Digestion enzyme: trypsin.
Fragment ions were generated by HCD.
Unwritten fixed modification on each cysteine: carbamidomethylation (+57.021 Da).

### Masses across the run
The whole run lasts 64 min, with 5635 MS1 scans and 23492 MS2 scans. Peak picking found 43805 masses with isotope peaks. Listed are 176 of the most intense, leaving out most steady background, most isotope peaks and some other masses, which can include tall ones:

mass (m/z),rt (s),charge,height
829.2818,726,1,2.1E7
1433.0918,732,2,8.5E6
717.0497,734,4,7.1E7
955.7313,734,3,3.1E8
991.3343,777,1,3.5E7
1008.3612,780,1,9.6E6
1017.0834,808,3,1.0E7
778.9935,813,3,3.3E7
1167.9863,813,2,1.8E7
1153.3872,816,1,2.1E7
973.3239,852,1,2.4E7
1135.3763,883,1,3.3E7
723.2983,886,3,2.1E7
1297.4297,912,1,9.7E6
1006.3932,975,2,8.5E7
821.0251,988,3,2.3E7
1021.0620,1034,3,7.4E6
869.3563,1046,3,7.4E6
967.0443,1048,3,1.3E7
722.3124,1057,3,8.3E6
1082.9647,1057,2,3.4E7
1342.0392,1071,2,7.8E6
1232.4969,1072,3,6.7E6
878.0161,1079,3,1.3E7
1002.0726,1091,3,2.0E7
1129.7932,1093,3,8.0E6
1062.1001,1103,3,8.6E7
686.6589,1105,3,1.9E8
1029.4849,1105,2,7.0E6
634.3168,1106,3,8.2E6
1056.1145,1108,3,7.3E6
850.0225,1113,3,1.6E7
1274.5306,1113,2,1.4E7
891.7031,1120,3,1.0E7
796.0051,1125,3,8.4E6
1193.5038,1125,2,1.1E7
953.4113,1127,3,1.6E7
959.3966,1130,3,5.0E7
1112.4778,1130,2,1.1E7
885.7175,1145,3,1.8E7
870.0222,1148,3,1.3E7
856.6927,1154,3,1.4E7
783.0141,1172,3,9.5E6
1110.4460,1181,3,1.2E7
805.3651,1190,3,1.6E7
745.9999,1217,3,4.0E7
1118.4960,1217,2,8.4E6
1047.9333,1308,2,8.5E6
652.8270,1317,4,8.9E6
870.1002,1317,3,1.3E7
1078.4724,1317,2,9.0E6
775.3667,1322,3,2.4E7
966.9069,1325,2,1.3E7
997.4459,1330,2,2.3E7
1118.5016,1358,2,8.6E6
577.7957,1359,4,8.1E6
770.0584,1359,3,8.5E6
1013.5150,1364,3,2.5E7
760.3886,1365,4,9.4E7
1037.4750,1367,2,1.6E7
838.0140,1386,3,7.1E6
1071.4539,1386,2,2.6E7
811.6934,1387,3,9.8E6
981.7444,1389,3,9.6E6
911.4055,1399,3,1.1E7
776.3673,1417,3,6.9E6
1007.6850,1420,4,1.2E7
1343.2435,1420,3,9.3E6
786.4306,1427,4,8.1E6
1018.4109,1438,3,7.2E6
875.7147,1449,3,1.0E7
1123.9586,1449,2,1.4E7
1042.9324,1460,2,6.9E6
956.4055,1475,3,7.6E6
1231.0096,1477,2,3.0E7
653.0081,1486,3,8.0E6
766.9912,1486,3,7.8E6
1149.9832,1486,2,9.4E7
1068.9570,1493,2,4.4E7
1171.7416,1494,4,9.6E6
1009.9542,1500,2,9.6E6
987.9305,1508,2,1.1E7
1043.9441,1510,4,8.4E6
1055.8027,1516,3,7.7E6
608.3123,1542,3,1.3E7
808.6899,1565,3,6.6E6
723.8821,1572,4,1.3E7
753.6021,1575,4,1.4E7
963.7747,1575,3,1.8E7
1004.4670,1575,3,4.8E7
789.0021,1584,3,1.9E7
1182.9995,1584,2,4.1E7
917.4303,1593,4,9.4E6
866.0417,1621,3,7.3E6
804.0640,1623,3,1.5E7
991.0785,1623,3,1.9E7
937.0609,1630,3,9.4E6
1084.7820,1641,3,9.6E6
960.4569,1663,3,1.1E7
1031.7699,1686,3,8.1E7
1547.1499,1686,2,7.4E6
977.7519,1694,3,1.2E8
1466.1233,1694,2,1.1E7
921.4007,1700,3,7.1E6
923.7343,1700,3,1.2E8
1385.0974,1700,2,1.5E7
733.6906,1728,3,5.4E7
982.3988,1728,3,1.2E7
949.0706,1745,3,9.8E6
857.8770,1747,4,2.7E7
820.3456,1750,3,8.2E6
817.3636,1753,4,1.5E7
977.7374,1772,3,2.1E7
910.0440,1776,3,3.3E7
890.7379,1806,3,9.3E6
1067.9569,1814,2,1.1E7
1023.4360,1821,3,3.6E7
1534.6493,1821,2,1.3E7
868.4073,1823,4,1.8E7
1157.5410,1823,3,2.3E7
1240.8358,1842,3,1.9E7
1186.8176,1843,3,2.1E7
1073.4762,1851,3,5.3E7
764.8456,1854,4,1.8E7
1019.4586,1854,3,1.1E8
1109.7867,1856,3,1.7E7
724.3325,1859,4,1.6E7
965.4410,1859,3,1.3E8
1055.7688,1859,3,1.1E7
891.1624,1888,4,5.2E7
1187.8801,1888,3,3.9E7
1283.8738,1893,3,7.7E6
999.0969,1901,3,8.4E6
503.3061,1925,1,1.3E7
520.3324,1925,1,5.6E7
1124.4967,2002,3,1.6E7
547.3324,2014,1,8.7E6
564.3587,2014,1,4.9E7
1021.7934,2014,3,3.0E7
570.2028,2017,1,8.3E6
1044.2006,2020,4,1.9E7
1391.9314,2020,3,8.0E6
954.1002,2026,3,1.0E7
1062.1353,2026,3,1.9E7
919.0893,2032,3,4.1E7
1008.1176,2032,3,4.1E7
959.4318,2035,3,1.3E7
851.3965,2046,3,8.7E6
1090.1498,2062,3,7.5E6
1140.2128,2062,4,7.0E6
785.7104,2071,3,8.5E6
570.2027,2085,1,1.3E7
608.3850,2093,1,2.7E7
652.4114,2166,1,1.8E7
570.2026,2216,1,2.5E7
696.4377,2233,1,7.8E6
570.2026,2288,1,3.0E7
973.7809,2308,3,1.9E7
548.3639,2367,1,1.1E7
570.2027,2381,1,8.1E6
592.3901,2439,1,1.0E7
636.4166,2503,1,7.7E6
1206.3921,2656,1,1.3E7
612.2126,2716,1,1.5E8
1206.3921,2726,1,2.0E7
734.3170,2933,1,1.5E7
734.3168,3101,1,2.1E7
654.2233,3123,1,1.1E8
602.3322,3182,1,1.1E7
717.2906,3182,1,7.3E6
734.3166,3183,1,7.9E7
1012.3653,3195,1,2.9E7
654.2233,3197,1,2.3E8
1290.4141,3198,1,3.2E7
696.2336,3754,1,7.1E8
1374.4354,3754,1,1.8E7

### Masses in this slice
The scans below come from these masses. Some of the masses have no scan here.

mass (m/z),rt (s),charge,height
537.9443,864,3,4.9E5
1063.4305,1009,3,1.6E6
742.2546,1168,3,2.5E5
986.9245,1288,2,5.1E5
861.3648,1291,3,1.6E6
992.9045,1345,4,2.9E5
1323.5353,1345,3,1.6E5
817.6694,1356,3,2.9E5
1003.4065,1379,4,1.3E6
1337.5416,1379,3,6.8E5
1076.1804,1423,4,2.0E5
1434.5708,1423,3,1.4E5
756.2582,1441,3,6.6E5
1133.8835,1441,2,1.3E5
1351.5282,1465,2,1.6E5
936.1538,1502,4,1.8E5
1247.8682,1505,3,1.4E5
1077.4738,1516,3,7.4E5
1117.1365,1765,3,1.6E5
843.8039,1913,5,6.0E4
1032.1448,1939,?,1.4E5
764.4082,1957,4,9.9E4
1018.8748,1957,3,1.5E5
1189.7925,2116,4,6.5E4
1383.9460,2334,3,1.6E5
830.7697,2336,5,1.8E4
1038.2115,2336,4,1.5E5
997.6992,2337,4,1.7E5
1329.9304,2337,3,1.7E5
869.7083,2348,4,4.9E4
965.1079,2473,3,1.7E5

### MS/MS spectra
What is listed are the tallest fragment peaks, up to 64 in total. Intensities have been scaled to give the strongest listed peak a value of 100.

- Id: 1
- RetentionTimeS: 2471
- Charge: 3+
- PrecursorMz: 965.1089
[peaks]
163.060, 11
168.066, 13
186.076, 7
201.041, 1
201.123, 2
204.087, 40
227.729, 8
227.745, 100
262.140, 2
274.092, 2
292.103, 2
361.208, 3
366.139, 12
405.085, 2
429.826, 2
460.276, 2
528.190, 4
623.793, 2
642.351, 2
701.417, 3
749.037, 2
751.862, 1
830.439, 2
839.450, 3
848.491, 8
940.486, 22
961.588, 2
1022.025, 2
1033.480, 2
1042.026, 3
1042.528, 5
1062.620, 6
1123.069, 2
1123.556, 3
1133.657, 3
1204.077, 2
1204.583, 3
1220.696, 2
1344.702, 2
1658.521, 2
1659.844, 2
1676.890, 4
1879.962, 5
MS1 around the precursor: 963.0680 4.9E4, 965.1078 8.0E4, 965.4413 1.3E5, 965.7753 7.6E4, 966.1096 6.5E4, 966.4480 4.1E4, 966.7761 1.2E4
Plausible peptides:
1) DLNNSATIFLQVVDK carrying about 1216 Da of N-glycan of unsettled composition | 0.90
Peak identities: HexNAc-2H2O 168.066 | HexNAc-H2O 186.076 | a2 201.123 | HexNAc 204.087 | y2 262.140 | y3 361.208 | HexHexNAc 366.139 | y4 460.276 | Hex2HexNAc 528.190 | y6 701.417 | Y3^3+ 749.037 | y7 848.491 | Y1^2+ 940.486 | Y2^2+ 1042.026 | Y2^2+ isotope 1042.528 | y9 1062.620 | Y3^2+ 1123.069 | y10 1133.657 | Y4^2+ 1204.077 | Y4^2+ isotope 1204.583 | y11 1220.696 | Y0 1676.890 | Y1 1879.962

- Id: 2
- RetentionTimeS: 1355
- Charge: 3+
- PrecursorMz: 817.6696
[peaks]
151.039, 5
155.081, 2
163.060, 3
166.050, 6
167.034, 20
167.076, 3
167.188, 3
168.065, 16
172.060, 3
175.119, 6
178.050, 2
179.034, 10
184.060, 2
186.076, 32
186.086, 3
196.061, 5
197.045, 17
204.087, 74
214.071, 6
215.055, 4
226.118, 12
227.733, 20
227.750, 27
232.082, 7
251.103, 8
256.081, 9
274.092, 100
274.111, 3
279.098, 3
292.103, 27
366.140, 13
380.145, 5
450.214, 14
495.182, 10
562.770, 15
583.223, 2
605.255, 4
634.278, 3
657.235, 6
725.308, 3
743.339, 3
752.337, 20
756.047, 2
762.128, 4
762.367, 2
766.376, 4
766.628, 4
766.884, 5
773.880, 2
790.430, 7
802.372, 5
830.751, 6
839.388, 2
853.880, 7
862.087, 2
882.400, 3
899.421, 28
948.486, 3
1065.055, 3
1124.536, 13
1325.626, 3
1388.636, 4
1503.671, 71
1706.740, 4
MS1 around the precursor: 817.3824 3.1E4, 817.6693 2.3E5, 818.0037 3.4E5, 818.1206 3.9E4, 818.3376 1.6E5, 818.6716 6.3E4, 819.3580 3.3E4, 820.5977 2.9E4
Plausible peptides:
1) DYTPQPPASQEDR + O-linked sugar of composition HexNAc1Hex1NeuAc2 (+947.323 Da) (site open) | 0.90
Peak identities: HexNAc-2H2O 168.065 | y1 175.119 | HexNAc-H2O 186.076 | HexNAc 204.087 | int. PQ 226.118 | a2 251.103 | NeuAc-H2O 274.092 | b2 279.098 | NeuAc 292.103 | HexHexNAc 366.140 | b3 380.145 | y8^2+ 450.214 | y10^2+ 562.770 | b5 605.255 | y5 634.278 | HexHexNAcNeuAc 657.235 | Y0^2+ 752.337 | y7 802.372 | Y1^2+ 853.880 | y8-17 882.400 | y8 899.421 | y10 1124.536 | y12 1388.636 | Y0 1503.671 | Y1 1706.740

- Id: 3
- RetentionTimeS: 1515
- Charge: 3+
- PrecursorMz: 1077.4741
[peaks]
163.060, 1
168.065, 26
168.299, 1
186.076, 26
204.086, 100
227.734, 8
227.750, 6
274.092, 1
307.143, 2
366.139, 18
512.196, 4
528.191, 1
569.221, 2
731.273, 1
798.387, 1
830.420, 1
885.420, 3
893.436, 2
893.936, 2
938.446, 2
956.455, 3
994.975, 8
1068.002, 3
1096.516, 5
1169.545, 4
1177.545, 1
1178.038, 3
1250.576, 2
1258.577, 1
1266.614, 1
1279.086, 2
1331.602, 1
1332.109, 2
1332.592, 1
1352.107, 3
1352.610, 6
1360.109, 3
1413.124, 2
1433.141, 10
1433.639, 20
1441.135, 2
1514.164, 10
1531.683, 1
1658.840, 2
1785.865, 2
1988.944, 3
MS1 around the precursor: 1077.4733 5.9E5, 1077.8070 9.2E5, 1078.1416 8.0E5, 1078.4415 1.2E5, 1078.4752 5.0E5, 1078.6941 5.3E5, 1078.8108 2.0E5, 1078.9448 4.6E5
Plausible peptides:
1) LNQASFHSAPNVN(+1444.53)VCK | 0.90
Peak identities: HexNAc-2H2O 168.065 | HexNAc-H2O 186.076 | HexNAc 204.086 | y2 307.143 | HexHexNAc 366.139 | HexHexNAcFuc 512.196 | Hex2HexNAc 528.191 | b7 798.387 | y7 830.420 | b8 885.420 | Y0^2+ 893.436 | Y0^2+ isotope 893.936 | b9-18 938.446 | b9 956.455 | Y1^2+ 994.975 | Y1+Fuc^2+ 1068.002 | Y2^2+ 1096.516 | Y2+Fuc^2+ 1169.545 | Y3^2+ 1177.545 | Y3^2+ isotope 1178.038 | Y4^2+ 1258.577 | b12 1266.614 | Y0 1785.865 | Y1 1988.944

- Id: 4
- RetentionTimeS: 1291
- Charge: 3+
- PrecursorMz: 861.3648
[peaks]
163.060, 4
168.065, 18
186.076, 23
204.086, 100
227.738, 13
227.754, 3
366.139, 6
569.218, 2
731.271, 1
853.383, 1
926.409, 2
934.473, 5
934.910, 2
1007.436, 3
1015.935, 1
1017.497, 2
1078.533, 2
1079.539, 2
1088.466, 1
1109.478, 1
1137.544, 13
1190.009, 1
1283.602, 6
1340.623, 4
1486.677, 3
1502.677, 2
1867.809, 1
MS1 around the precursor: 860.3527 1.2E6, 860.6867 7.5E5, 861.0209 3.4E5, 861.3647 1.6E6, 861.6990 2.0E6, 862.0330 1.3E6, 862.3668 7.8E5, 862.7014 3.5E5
Plausible peptides: no confident match

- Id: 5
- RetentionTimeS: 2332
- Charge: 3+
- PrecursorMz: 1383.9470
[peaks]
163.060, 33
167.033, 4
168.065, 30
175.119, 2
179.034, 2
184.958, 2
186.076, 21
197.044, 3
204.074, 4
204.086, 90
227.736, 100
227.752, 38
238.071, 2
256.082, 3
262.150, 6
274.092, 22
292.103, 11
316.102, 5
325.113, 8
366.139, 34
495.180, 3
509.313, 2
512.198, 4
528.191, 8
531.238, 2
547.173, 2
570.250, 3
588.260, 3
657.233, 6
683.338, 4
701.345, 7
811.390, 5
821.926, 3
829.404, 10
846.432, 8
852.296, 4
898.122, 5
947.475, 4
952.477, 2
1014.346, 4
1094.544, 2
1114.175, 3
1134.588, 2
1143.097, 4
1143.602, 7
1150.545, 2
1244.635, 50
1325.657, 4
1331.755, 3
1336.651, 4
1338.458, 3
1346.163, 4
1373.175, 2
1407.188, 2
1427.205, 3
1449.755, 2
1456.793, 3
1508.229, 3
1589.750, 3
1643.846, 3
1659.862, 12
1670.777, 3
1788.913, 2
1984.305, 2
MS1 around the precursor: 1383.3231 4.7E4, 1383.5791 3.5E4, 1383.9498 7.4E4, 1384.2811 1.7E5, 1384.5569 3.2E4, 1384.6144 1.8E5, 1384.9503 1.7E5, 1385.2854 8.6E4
Plausible peptides:
1) TAADATGLQPILNQFTPANVSR plus an N-glycan near 1865 Da; its composition is open | 0.90
Peak identities: HexNAc-2H2O 168.065 | y1 175.119 | HexNAc-H2O 186.076 | HexNAc 204.086 | y2 262.150 | HexHexNAc 366.139 | Hex2HexNAc 528.191 | b6 531.238 | b7-18 570.250 | b7 588.260 | b8-18 683.338 | b8 701.345 | b9-18 811.390 | b9 829.404 | Y0^2+ 1143.097 | Y0^2+ isotope 1143.602 | Y1^2+ 1244.635 | Y2^2+ 1346.163 | Y3^2+ 1427.205 | y13 1456.793 | Y4^2+ 1508.229

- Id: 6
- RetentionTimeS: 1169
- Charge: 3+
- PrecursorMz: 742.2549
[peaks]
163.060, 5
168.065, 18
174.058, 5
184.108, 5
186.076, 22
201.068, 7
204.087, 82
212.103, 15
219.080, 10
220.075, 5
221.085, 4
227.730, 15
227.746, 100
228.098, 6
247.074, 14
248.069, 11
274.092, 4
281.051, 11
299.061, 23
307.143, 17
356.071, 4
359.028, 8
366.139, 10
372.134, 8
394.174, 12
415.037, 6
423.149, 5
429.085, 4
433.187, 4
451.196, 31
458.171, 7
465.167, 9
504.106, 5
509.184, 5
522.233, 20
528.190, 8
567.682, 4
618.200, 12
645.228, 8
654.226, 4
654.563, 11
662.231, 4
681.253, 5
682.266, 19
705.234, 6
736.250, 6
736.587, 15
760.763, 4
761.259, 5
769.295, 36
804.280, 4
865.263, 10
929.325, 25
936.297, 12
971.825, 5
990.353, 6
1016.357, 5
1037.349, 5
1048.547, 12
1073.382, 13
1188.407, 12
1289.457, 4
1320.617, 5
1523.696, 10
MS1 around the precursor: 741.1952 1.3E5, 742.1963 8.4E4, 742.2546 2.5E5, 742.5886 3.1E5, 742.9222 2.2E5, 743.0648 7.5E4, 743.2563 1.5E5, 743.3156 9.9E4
Plausible peptides:
1) MDPNCSCATDGSCSCAGSCK | 0.99
Peak identities: int. PN-28 184.108 | int. PN 212.103 | a2 219.080 | int. CS-28 220.075 | b2 247.074 | int. CS 248.069 | y2 307.143 | int. PNC 372.134 | y3 394.174 | y4-18 433.187 | y4 451.196 | b4 458.171 | y8^2+ 465.167 | y5 522.233 | y10-18^2+ 528.190 | b5 618.200 | y12^2+ 645.228 | y6 682.266 | b6 705.234 | parent-18^3+ 736.250 | parent-18^3+ isotope 736.587 | y14^2+ 760.763 | y14^2+ isotope 761.259 | y7 769.295 | y15^2+ 804.280 | b7 865.263 | y8 929.325 | b8 936.297 | y9 1016.357 | b9 1037.349 | y10 1073.382 | y11 1188.407 | y12 1289.457

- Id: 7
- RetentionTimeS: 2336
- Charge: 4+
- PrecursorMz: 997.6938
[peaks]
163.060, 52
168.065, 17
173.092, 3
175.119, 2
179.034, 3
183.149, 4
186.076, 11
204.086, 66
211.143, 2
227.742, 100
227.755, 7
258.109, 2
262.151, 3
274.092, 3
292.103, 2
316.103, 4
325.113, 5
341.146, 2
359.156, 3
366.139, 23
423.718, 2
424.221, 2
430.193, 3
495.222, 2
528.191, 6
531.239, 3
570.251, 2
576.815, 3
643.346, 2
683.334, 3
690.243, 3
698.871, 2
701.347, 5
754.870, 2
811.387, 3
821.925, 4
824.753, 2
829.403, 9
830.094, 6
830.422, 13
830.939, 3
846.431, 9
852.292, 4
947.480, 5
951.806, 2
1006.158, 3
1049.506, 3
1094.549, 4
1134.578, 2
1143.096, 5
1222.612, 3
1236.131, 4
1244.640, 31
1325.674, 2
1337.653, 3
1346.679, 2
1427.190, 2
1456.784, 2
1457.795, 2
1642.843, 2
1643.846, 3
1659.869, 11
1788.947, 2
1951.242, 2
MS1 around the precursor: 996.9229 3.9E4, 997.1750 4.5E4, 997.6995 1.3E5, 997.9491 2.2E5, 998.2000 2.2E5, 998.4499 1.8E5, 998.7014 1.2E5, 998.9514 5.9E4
Plausible peptides:
1) TAADATGLQPILNQFTPANVSR plus an N-glycan near 1703 Da; its composition is open | 0.90
Peak identities: HexNAc-2H2O 168.065 | b2 173.092 | y1 175.119 | int. PI-28 183.149 | HexNAc-H2O 186.076 | HexNAc 204.086 | int. PI 211.143 | int. AAD 258.109 | y2 262.151 | b4-18 341.146 | b4 359.156 | HexHexNAc 366.139 | b5 430.193 | Hex2HexNAc 528.191 | b6 531.239 | b7-18 570.251 | y6 643.346 | b8-18 683.334 | b8 701.347 | b9-18 811.387 | b9 829.403 | Y1^3+ 830.094 | Y1^3+ isotope 830.422 | Y3^3+ 951.806 | Y0^2+ 1143.096 | Y1^2+ 1244.640 | Y3^2+ 1427.190 | y13 1456.784 | y13 isotope 1457.795 | b16 1642.843 | b16 isotope 1643.846

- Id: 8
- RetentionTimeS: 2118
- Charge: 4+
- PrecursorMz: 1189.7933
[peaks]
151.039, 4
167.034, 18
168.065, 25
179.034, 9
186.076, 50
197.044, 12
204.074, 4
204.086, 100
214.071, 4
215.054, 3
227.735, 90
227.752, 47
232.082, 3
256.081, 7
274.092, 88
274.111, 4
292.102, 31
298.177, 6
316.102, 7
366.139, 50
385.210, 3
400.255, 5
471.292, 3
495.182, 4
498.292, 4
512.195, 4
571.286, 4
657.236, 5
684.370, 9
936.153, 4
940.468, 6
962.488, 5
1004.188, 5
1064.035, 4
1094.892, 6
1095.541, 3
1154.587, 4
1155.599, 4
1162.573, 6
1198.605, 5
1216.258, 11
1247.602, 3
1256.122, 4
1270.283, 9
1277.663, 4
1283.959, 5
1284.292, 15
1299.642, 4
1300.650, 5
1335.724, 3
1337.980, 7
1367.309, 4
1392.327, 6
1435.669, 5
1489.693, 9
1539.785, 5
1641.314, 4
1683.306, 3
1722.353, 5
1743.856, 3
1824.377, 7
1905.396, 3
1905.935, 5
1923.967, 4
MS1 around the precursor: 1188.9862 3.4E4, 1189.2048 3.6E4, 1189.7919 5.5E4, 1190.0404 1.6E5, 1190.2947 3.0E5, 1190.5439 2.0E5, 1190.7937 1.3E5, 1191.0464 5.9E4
Plausible peptides: no confident match

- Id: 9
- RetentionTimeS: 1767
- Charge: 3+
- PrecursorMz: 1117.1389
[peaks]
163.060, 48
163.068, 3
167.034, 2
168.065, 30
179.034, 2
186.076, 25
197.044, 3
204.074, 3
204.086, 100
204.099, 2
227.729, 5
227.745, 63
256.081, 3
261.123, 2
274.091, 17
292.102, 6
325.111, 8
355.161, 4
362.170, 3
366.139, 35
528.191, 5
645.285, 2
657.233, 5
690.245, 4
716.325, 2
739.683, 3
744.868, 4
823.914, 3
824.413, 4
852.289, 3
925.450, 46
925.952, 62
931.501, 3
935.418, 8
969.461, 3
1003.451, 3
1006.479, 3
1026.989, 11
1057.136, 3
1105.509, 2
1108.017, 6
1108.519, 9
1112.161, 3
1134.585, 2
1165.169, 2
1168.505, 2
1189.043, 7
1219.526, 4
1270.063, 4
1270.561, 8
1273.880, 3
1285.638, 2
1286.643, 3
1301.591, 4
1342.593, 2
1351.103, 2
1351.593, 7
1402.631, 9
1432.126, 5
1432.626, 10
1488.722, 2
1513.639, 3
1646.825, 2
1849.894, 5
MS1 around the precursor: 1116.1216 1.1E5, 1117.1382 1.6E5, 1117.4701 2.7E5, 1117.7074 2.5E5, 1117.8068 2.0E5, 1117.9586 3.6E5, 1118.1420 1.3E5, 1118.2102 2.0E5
Plausible peptides:
1) YPTPGEAPGVVGNFNK, glycosylated (about 1703 Da of glycan, composition uncertain) | 0.90
Peak identities: HexNAc-2H2O 168.065 | HexNAc-H2O 186.076 | HexNAc 204.086 | b2 261.123 | int. PGEA 355.161 | b3 362.170 | HexHexNAc 366.139 | Hex2HexNAc 528.191 | b6 645.285 | b7 716.325 | Y0^2+ 823.914 | Y0^2+ isotope 824.413 | Y1^2+ 925.450 | Y1^2+ isotope 925.952 | y9 931.501 | b10 969.461 | Y2^2+ 1026.989 | Y3^2+ 1108.017 | Y3^2+ isotope 1108.519 | Y4^2+ 1189.043 | Y5^2+ 1270.063 | Y5^2+ isotope 1270.561 | y13 1285.638 | y13 isotope 1286.643 | Y0 1646.825 | Y1 1849.894

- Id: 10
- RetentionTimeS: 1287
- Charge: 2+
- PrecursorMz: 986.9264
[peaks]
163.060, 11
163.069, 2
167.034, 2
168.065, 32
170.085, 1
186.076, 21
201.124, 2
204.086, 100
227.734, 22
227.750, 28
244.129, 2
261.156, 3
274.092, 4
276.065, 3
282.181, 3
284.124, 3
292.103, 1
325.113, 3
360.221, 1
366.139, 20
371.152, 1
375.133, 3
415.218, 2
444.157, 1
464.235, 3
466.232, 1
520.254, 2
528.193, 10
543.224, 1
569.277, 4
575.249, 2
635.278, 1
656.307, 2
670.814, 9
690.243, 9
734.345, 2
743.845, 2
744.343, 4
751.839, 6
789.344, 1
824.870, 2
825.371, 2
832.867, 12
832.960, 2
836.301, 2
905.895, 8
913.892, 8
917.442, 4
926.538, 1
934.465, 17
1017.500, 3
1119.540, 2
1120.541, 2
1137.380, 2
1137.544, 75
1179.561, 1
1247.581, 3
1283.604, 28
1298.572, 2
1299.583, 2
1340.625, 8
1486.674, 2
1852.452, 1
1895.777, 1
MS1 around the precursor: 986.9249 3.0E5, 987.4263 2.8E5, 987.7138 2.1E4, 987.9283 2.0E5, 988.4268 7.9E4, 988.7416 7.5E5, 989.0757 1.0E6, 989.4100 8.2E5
Plausible peptides:
1) LSVDCVNK with an N-glycan of about 1038 Da, composition not settled | 0.90
Peak identities: HexNAc-2H2O 168.065 | HexNAc-H2O 186.076 | b2 201.124 | HexNAc 204.086 | y2-17 244.129 | y2 261.156 | int. DC 276.065 | b3-18 282.181 | y3 360.221 | HexHexNAc 366.139 | int. VDC 375.133 | b4 415.218 | y4 520.254 | Hex2HexNAc 528.193 | Y1^2+ 569.277 | b5 575.249 | y5 635.278 | b6-18 656.307 | Y2^2+ 670.814 | y6 734.345 | Y2+Fuc^2+ 743.845 | Y3^2+ 751.839 | Y4^2+ 832.867 | Y5^2+ 913.892 | Y0 934.465 | Y1 1137.544 | Y1+Fuc 1283.604 | Y2 1340.625 | Y2+Fuc 1486.674

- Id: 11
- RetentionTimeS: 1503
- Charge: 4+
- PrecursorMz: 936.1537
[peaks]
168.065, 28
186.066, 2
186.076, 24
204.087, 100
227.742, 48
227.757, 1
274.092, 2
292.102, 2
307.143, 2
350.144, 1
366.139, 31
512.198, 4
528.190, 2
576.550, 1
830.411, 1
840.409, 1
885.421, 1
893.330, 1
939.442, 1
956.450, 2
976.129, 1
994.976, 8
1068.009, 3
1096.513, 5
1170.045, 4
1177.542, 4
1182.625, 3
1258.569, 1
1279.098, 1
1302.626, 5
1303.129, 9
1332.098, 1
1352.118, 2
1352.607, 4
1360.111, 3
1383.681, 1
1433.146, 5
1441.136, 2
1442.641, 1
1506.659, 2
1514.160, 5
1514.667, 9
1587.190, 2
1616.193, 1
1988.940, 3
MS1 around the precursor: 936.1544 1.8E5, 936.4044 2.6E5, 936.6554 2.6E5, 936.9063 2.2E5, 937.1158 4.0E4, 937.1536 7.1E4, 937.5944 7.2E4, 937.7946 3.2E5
Plausible peptides:
1) LNQASFHSAPNVNVCK, glycosylated (about 1956 Da of glycan, composition uncertain) | 0.90
Peak identities: HexNAc-2H2O 168.065 | HexNAc-H2O 186.076 | HexNAc 204.087 | y2 307.143 | HexHexNAc 366.139 | HexHexNAcFuc 512.198 | Hex2HexNAc 528.190 | y7 830.411 | b8 885.421 | b9-17 939.442 | b9 956.450 | Y1^2+ 994.976 | Y1+Fuc^2+ 1068.009 | Y2^2+ 1096.513 | Y3^2+ 1177.542 | Y4^2+ 1258.569 | Y1 1988.940

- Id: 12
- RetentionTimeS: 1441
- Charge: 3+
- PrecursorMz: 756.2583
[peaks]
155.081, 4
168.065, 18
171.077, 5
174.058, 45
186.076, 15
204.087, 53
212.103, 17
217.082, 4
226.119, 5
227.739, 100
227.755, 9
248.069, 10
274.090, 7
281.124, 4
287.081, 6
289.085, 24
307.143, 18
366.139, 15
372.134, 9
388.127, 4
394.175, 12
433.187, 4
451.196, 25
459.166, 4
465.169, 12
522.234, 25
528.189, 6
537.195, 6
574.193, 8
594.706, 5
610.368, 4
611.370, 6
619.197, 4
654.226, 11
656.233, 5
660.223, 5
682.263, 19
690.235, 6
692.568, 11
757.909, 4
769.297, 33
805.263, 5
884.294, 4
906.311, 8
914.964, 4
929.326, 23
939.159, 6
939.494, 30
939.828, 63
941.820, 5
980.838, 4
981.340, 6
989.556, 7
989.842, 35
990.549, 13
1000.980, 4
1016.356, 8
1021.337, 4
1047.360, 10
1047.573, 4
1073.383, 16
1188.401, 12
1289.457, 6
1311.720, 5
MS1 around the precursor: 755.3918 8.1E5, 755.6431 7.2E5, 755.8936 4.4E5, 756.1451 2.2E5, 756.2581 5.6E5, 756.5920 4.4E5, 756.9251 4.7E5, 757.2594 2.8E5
Against scan 6, this peptide measures about 42.01 Da heavier. Recurring here: scan 6's y6, y7, y8, y8^2+, y9, y10, y11 and y12. Shifted by that mass: scan 6's b2 to 289.085.
Plausible peptides:
1) (+42.01)-MDPNCSCATDGSCSCAGSCK | 0.99
Peak identities: b1 174.058 | int. PN 212.103 | int. TD 217.082 | int. CS 248.069 | b2 289.085 | y2 307.143 | int. PNC 372.134 | y3 394.175 | y4-18 433.187 | y4 451.196 | int. PNCS 459.166 | y8^2+ 465.169 | y5 522.234 | y10-18^2+ 528.189 | y10^2+ 537.195 | y11^2+ 594.706 | int. PNCSC 619.197 | y6 682.263 | int. PNCSCA 690.235 | y7 769.297 | y16^2+ 884.294 | y8 929.326 | y18-18^2+ 980.838 | y18-17^2+ 981.340 | y18^2+ 989.842 | y9 1016.356 | y19^2+ 1047.360 | y10 1073.383 | y11 1188.401 | y12 1289.457

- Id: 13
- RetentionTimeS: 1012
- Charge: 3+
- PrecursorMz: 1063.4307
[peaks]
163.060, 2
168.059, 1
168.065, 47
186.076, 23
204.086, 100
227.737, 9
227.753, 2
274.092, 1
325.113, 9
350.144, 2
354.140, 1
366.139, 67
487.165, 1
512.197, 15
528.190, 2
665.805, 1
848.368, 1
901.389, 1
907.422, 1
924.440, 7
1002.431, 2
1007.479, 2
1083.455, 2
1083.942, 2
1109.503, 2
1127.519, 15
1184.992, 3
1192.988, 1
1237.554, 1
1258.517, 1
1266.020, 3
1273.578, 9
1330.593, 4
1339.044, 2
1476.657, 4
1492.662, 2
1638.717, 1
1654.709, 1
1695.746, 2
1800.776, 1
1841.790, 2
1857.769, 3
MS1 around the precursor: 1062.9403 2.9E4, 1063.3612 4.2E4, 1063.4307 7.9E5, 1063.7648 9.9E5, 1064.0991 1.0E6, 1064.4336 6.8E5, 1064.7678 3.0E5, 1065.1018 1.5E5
Plausible peptides: unassigned

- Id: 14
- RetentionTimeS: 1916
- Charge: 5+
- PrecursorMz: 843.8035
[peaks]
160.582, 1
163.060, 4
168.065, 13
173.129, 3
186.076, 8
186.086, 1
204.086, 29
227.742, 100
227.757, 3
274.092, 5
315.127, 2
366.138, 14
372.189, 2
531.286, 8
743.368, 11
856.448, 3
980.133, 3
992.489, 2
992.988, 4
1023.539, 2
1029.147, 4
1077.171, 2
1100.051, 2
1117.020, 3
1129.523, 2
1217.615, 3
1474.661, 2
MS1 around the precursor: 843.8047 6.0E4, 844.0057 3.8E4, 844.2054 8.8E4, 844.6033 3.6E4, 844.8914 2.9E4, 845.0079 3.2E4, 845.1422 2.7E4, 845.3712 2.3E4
Plausible peptides:
1) TVAQVHPTPGTQPQGQEESCVPASQETSLGQEIPDPASTR | 0.60
2) anything else | 0.40
Peak identities: a2 173.129 | y7^2+ 372.189 | y5 531.286 | y7 743.368 | y8 856.448 | y19^2+ 992.489 | y19^2+ isotope 992.988 | b12 1217.615

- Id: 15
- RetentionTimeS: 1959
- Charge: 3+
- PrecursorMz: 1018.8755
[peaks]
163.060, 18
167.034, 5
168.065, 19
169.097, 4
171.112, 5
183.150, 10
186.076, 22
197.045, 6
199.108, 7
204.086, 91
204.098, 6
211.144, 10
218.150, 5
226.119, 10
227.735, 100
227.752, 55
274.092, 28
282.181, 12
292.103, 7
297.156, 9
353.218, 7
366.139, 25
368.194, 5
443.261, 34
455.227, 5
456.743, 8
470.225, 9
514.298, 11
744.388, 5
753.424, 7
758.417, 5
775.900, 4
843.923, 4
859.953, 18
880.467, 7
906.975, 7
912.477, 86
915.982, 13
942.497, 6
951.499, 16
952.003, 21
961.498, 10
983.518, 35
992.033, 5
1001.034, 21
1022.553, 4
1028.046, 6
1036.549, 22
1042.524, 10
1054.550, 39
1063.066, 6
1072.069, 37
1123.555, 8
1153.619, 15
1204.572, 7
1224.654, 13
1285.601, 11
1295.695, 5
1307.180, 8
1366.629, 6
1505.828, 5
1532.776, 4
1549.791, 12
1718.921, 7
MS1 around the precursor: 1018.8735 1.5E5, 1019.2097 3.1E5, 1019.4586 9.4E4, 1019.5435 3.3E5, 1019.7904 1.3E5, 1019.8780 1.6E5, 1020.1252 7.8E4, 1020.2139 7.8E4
Plausible peptides:
1) TSKPSPTPTPTPAGAASPLAAVAAPATEAPQAK | 0.90
Peak identities: int. PA 169.097 | int. AV 171.112 | int. PL-28 183.150 | b4-17^2+ 199.108 | int. PL 211.144 | y2 218.150 | int. PQ 226.119 | int. PLA 282.181 | int. APQ 297.156 | int. PLAA 353.218 | int. APQA 368.194 | y4 443.261 | int. PAGAAS 455.227 | y9^2+ 456.743 | int. PATEA 470.225 | y5 514.298 | y7 744.388 | y16^2+ 753.424 | b19^2+ 880.467 | b20-18^2+ 906.975 | y9 912.477 | b20^2+ 915.982 | b21-18^2+ 942.497 | b21^2+ 951.499 | b21^2+ isotope 952.003 | y10 983.518 | b22-18^2+ 992.033 | b22^2+ 1001.034 | b23-17^2+ 1028.046 | b23^2+ 1036.549 | y11 1054.550 | b24-18^2+ 1063.066 | b24^2+ 1072.069 | y12 1153.619 | y13 1224.654 | y14 1295.695 | y16 1505.828 | b17 1549.791

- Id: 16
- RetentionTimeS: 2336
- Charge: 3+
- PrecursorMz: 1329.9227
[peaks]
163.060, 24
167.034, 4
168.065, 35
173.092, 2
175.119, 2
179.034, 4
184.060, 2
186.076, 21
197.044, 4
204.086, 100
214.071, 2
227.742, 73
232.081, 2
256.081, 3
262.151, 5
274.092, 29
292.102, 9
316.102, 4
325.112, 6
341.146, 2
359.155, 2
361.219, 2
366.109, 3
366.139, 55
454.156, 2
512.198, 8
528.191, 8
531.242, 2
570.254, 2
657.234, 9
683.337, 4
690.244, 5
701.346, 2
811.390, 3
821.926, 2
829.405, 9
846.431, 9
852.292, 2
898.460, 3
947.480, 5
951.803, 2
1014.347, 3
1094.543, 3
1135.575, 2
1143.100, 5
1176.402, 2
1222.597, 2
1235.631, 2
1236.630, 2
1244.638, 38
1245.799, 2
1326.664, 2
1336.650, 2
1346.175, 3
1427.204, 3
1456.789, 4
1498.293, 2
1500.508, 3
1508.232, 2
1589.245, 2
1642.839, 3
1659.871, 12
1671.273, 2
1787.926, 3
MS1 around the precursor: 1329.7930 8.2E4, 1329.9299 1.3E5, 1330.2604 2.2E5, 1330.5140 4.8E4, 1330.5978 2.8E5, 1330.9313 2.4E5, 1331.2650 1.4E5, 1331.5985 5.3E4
Plausible peptides:
1) TAADATGLQPILNQFTPANVSR plus an N-glycan near 1703 Da; its composition is open | 0.90
Peak identities: HexNAc-2H2O 168.065 | b2 173.092 | y1 175.119 | HexNAc-H2O 186.076 | HexNAc 204.086 | y2 262.151 | b4-18 341.146 | b4 359.155 | y3 361.219 | HexHexNAc 366.139 | Hex2HexNAc 528.191 | b6 531.242 | b7-18 570.254 | b8-18 683.337 | b8 701.346 | b9-18 811.390 | b9 829.405 | Y3^3+ 951.803 | Y0^2+ 1143.100 | Y1^2+ 1244.638 | Y2^2+ 1346.175 | Y3^2+ 1427.204 | y13 1456.789 | Y4^2+ 1508.232 | Y5^2+ 1589.245 | b16 1642.839

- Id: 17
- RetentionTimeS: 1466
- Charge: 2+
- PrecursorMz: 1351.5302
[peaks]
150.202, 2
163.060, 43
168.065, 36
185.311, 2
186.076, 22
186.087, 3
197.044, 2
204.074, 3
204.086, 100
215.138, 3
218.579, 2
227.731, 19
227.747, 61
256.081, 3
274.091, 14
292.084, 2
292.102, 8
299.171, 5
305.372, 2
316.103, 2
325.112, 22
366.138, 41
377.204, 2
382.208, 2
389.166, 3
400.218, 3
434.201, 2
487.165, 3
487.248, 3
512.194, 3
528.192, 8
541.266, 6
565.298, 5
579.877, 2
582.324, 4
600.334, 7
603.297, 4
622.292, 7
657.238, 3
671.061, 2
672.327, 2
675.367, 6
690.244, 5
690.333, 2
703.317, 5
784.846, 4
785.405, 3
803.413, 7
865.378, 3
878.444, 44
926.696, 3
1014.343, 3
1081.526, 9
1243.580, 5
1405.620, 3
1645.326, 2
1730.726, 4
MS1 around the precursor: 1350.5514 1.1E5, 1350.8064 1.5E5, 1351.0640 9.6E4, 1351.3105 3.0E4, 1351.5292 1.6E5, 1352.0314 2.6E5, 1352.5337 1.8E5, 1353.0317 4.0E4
Plausible peptides:
1) ANITSLG plus an N-glycan near 2027 Da; its composition is open | 0.90
Peak identities: HexNAc-2H2O 168.065 | HexNAc-H2O 186.076 | b2 186.087 | HexNAc 204.086 | int. IT 215.138 | b3 299.171 | HexHexNAc 366.138 | y4 377.204 | b4-18 382.208 | b4 400.218 | b5 487.248 | Hex2HexNAc 528.192 | Y2^2+ 541.266 | b6-18 582.324 | b6 600.334 | Y3^2+ 622.292 | Y0 675.367 | Y4^2+ 703.317 | Y1 878.444 | Y2 1081.526 | Y3 1243.580 | Y4 1405.620

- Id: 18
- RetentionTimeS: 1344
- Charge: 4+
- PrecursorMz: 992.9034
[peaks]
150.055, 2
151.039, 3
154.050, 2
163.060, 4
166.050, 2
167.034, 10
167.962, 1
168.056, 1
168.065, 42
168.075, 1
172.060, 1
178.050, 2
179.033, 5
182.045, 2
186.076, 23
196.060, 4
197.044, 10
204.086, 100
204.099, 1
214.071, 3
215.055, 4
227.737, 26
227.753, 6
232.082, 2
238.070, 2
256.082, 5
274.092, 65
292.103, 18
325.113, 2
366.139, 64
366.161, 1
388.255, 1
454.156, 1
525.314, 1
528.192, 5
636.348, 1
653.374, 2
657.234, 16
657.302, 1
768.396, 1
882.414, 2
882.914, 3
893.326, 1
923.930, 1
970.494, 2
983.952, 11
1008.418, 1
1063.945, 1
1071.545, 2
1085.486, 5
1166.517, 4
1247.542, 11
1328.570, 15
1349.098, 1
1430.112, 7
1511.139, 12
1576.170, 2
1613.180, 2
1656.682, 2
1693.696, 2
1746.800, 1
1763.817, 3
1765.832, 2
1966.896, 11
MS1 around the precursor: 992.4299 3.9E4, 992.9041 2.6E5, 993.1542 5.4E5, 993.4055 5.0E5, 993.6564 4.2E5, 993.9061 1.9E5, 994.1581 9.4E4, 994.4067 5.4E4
Plausible peptides:
1) DAGYTN(+2204.77)ATTTDQHGLAK | 0.90
Peak identities: HexNAc-2H2O 168.065 | HexNAc-H2O 186.076 | HexNAc 204.086 | NeuAc-H2O 274.092 | NeuAc 292.103 | HexHexNAc 366.139 | y4 388.255 | y5 525.314 | Hex2HexNAc 528.192 | y6-17 636.348 | y6 653.374 | HexHexNAcNeuAc 657.234 | y7 768.396 | Y0^2+ 882.414 | Y0^2+ isotope 882.914 | y9 970.494 | Y1^2+ 983.952 | y10 1071.545 | Y2^2+ 1085.486 | Y3^2+ 1166.517 | Y4^2+ 1247.542 | Y5^2+ 1328.570 | Y0 1763.817 | Y1 1966.896

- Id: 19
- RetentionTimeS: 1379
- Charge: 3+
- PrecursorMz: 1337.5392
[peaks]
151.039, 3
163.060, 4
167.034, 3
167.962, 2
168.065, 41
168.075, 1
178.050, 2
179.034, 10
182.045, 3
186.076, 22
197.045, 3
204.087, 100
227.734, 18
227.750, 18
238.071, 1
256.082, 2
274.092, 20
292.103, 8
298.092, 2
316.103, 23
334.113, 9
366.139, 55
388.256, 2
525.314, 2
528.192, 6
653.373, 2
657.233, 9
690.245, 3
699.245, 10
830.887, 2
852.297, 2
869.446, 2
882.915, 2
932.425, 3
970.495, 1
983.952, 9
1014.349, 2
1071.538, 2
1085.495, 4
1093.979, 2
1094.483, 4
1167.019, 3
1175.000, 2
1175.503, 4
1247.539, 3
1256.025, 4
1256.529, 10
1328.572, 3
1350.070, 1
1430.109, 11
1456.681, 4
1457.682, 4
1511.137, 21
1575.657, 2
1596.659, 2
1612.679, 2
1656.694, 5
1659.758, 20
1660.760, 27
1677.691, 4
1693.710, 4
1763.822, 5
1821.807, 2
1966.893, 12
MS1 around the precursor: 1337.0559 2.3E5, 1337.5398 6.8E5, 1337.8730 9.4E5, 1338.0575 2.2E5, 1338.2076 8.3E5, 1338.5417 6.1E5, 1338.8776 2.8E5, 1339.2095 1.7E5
Plausible peptides:
1) DAGYTN(+2245.80)ATTTDQHGLAK picked at isotope +1 | 0.90
Peak identities: HexNAc-2H2O 168.065 | HexNAc-H2O 186.076 | HexNAc 204.087 | NeuAc-H2O 274.092 | NeuAc 292.103 | HexHexNAc 366.139 | y4 388.256 | y5 525.314 | Hex2HexNAc 528.192 | y6 653.373 | HexHexNAcNeuAc 657.233 | y8 869.446 | y9 970.495 | Y1^2+ 983.952 | y10 1071.538 | Y2^2+ 1085.495 | Y4^2+ 1247.539 | Y5^2+ 1328.572 | Y0 1763.822 | Y1 1966.893

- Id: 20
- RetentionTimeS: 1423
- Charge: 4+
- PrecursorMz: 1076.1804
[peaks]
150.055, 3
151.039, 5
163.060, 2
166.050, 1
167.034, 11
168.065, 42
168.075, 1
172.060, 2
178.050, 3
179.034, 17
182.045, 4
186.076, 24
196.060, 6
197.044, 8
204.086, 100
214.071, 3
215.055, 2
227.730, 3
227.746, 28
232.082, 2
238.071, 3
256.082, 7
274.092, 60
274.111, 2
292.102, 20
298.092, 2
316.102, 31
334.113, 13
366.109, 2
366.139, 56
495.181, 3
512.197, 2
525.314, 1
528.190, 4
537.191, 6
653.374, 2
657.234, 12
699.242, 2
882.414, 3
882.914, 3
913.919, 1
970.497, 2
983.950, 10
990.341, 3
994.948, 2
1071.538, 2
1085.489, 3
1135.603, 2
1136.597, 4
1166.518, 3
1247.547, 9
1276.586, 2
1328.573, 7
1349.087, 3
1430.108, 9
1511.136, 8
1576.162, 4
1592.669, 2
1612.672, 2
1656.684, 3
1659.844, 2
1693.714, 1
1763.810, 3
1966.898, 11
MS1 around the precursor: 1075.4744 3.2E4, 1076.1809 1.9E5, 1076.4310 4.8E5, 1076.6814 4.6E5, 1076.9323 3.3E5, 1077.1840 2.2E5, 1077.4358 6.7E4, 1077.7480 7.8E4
Plausible peptides:
1) DAGYTNATTTDQHGLAK carrying about 2538 Da of N-glycan of unsettled composition | 0.90
Peak identities: HexNAc-2H2O 168.065 | HexNAc-H2O 186.076 | HexNAc 204.086 | NeuAc-H2O 274.092 | NeuAc 292.102 | HexHexNAc 366.139 | HexHexNAcFuc 512.197 | y5 525.314 | Hex2HexNAc 528.190 | y6 653.374 | HexHexNAcNeuAc 657.234 | Y0^2+ 882.414 | Y0^2+ isotope 882.914 | y9 970.497 | Y1^2+ 983.950 | y10 1071.538 | Y2^2+ 1085.489 | Y3^2+ 1166.518 | Y4^2+ 1247.547 | Y5^2+ 1328.573 | Y0 1763.810 | Y1 1966.898

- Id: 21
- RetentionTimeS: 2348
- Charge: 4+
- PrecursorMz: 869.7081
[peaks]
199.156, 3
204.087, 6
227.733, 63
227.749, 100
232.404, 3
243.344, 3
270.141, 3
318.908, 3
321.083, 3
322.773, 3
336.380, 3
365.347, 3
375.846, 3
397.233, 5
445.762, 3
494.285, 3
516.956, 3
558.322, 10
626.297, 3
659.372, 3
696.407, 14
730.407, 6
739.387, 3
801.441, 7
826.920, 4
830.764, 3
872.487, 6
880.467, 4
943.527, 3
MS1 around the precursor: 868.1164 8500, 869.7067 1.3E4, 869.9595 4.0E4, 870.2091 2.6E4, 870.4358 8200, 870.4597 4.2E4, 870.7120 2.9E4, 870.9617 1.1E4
Plausible peptides:
1) (+42.01)-SQPPPPPPLPPPPPPPEAPQTSSSLAAAATPGGLSK | 0.60
2) anything else | 0.40
Peak identities: y6 558.322 | y7 659.372 | y8 730.407 | y9 801.441 | y10 872.487 | y11 943.527

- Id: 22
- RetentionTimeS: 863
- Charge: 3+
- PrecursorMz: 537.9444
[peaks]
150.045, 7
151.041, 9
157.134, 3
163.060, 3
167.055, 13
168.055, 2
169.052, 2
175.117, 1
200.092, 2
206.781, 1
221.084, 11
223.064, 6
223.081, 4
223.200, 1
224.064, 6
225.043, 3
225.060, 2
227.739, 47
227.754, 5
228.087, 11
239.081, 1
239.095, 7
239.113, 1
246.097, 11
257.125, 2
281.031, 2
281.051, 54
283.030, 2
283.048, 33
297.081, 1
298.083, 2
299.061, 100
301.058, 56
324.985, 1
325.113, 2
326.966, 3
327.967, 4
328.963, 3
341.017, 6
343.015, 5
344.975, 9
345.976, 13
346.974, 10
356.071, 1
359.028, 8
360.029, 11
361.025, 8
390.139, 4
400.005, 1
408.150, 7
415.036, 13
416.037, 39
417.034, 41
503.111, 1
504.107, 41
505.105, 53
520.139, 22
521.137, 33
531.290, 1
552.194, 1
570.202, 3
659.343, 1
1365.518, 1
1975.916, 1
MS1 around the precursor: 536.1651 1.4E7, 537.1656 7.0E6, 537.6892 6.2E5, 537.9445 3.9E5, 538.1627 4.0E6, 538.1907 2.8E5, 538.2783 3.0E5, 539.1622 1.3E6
Plausible peptides: unknown

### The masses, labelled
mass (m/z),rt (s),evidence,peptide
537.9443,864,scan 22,not assigned
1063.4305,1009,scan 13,not assigned
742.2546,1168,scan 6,MDPNCSCATDGSCSCAGSCK
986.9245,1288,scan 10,"LSVDCVNK with an N-glycan of about 1038 Da, composition not settled"
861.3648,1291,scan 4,not assigned
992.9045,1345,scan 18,DAGYTN(+2204.77)ATTTDQHGLAK
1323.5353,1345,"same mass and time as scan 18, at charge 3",DAGYTN(+2204.77)ATTTDQHGLAK
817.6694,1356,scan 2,DYTPQPPASQEDR + O-linked sugar of composition HexNAc1Hex1NeuAc2 (+947.323 Da) (site open)
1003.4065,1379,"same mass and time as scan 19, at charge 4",DAGYTN(+2245.80)ATTTDQHGLAK picked at isotope +1
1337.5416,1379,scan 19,DAGYTN(+2245.80)ATTTDQHGLAK picked at isotope +1
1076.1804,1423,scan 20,DAGYTNATTTDQHGLAK plus an N-glycan near 2538 Da; its composition is open
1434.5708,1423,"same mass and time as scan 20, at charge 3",DAGYTNATTTDQHGLAK carrying about 2538 Da of N-glycan of unsettled composition
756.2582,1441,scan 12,(+42.01)-MDPNCSCATDGSCSCAGSCK
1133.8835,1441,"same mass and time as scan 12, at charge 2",(+42.01)-MDPNCSCATDGSCSCAGSCK
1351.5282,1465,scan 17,ANITSLG carrying about 2027 Da of N-glycan of unsettled composition
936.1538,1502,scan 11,LNQASFHSAPNVNVCK carrying about 1956 Da of N-glycan of unsettled composition
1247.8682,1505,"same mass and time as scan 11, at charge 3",LNQASFHSAPNVNVCK plus an N-glycan near 1956 Da; its composition is open
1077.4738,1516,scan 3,LNQASFHSAPNVN(+1444.53)VCK
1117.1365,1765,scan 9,"YPTPGEAPGVVGNFNK, glycosylated (about 1703 Da of glycan, composition uncertain)"
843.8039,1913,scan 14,TVAQVHPTPGTQPQGQEESCVPASQETSLGQEIPDPASTR (uncertain)
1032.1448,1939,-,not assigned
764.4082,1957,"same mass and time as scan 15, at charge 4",TSKPSPTPTPTPAGAASPLAAVAAPATEAPQAK
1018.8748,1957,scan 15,TSKPSPTPTPTPAGAASPLAAVAAPATEAPQAK
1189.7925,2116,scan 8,not assigned
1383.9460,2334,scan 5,TAADATGLQPILNQFTPANVSR plus an N-glycan near 1865 Da; its composition is open
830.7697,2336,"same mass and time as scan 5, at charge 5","TAADATGLQPILNQFTPANVSR, glycosylated (about 1865 Da of glycan, composition uncertain)"
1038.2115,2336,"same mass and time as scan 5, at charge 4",TAADATGLQPILNQFTPANVSR plus an N-glycan near 1865 Da; its composition is open
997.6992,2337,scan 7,"TAADATGLQPILNQFTPANVSR, glycosylated (about 1703 Da of glycan, composition uncertain)"
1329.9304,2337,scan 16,"TAADATGLQPILNQFTPANVSR with an N-glycan of about 1703 Da, composition not settled"
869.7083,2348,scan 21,(+42.01)-SQPPPPPPLPPPPPPPEAPQTSSSLAAAATPGGLSK (uncertain)
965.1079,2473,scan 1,"DLNNSATIFLQVVDK with an N-glycan of about 1216 Da, composition not settled"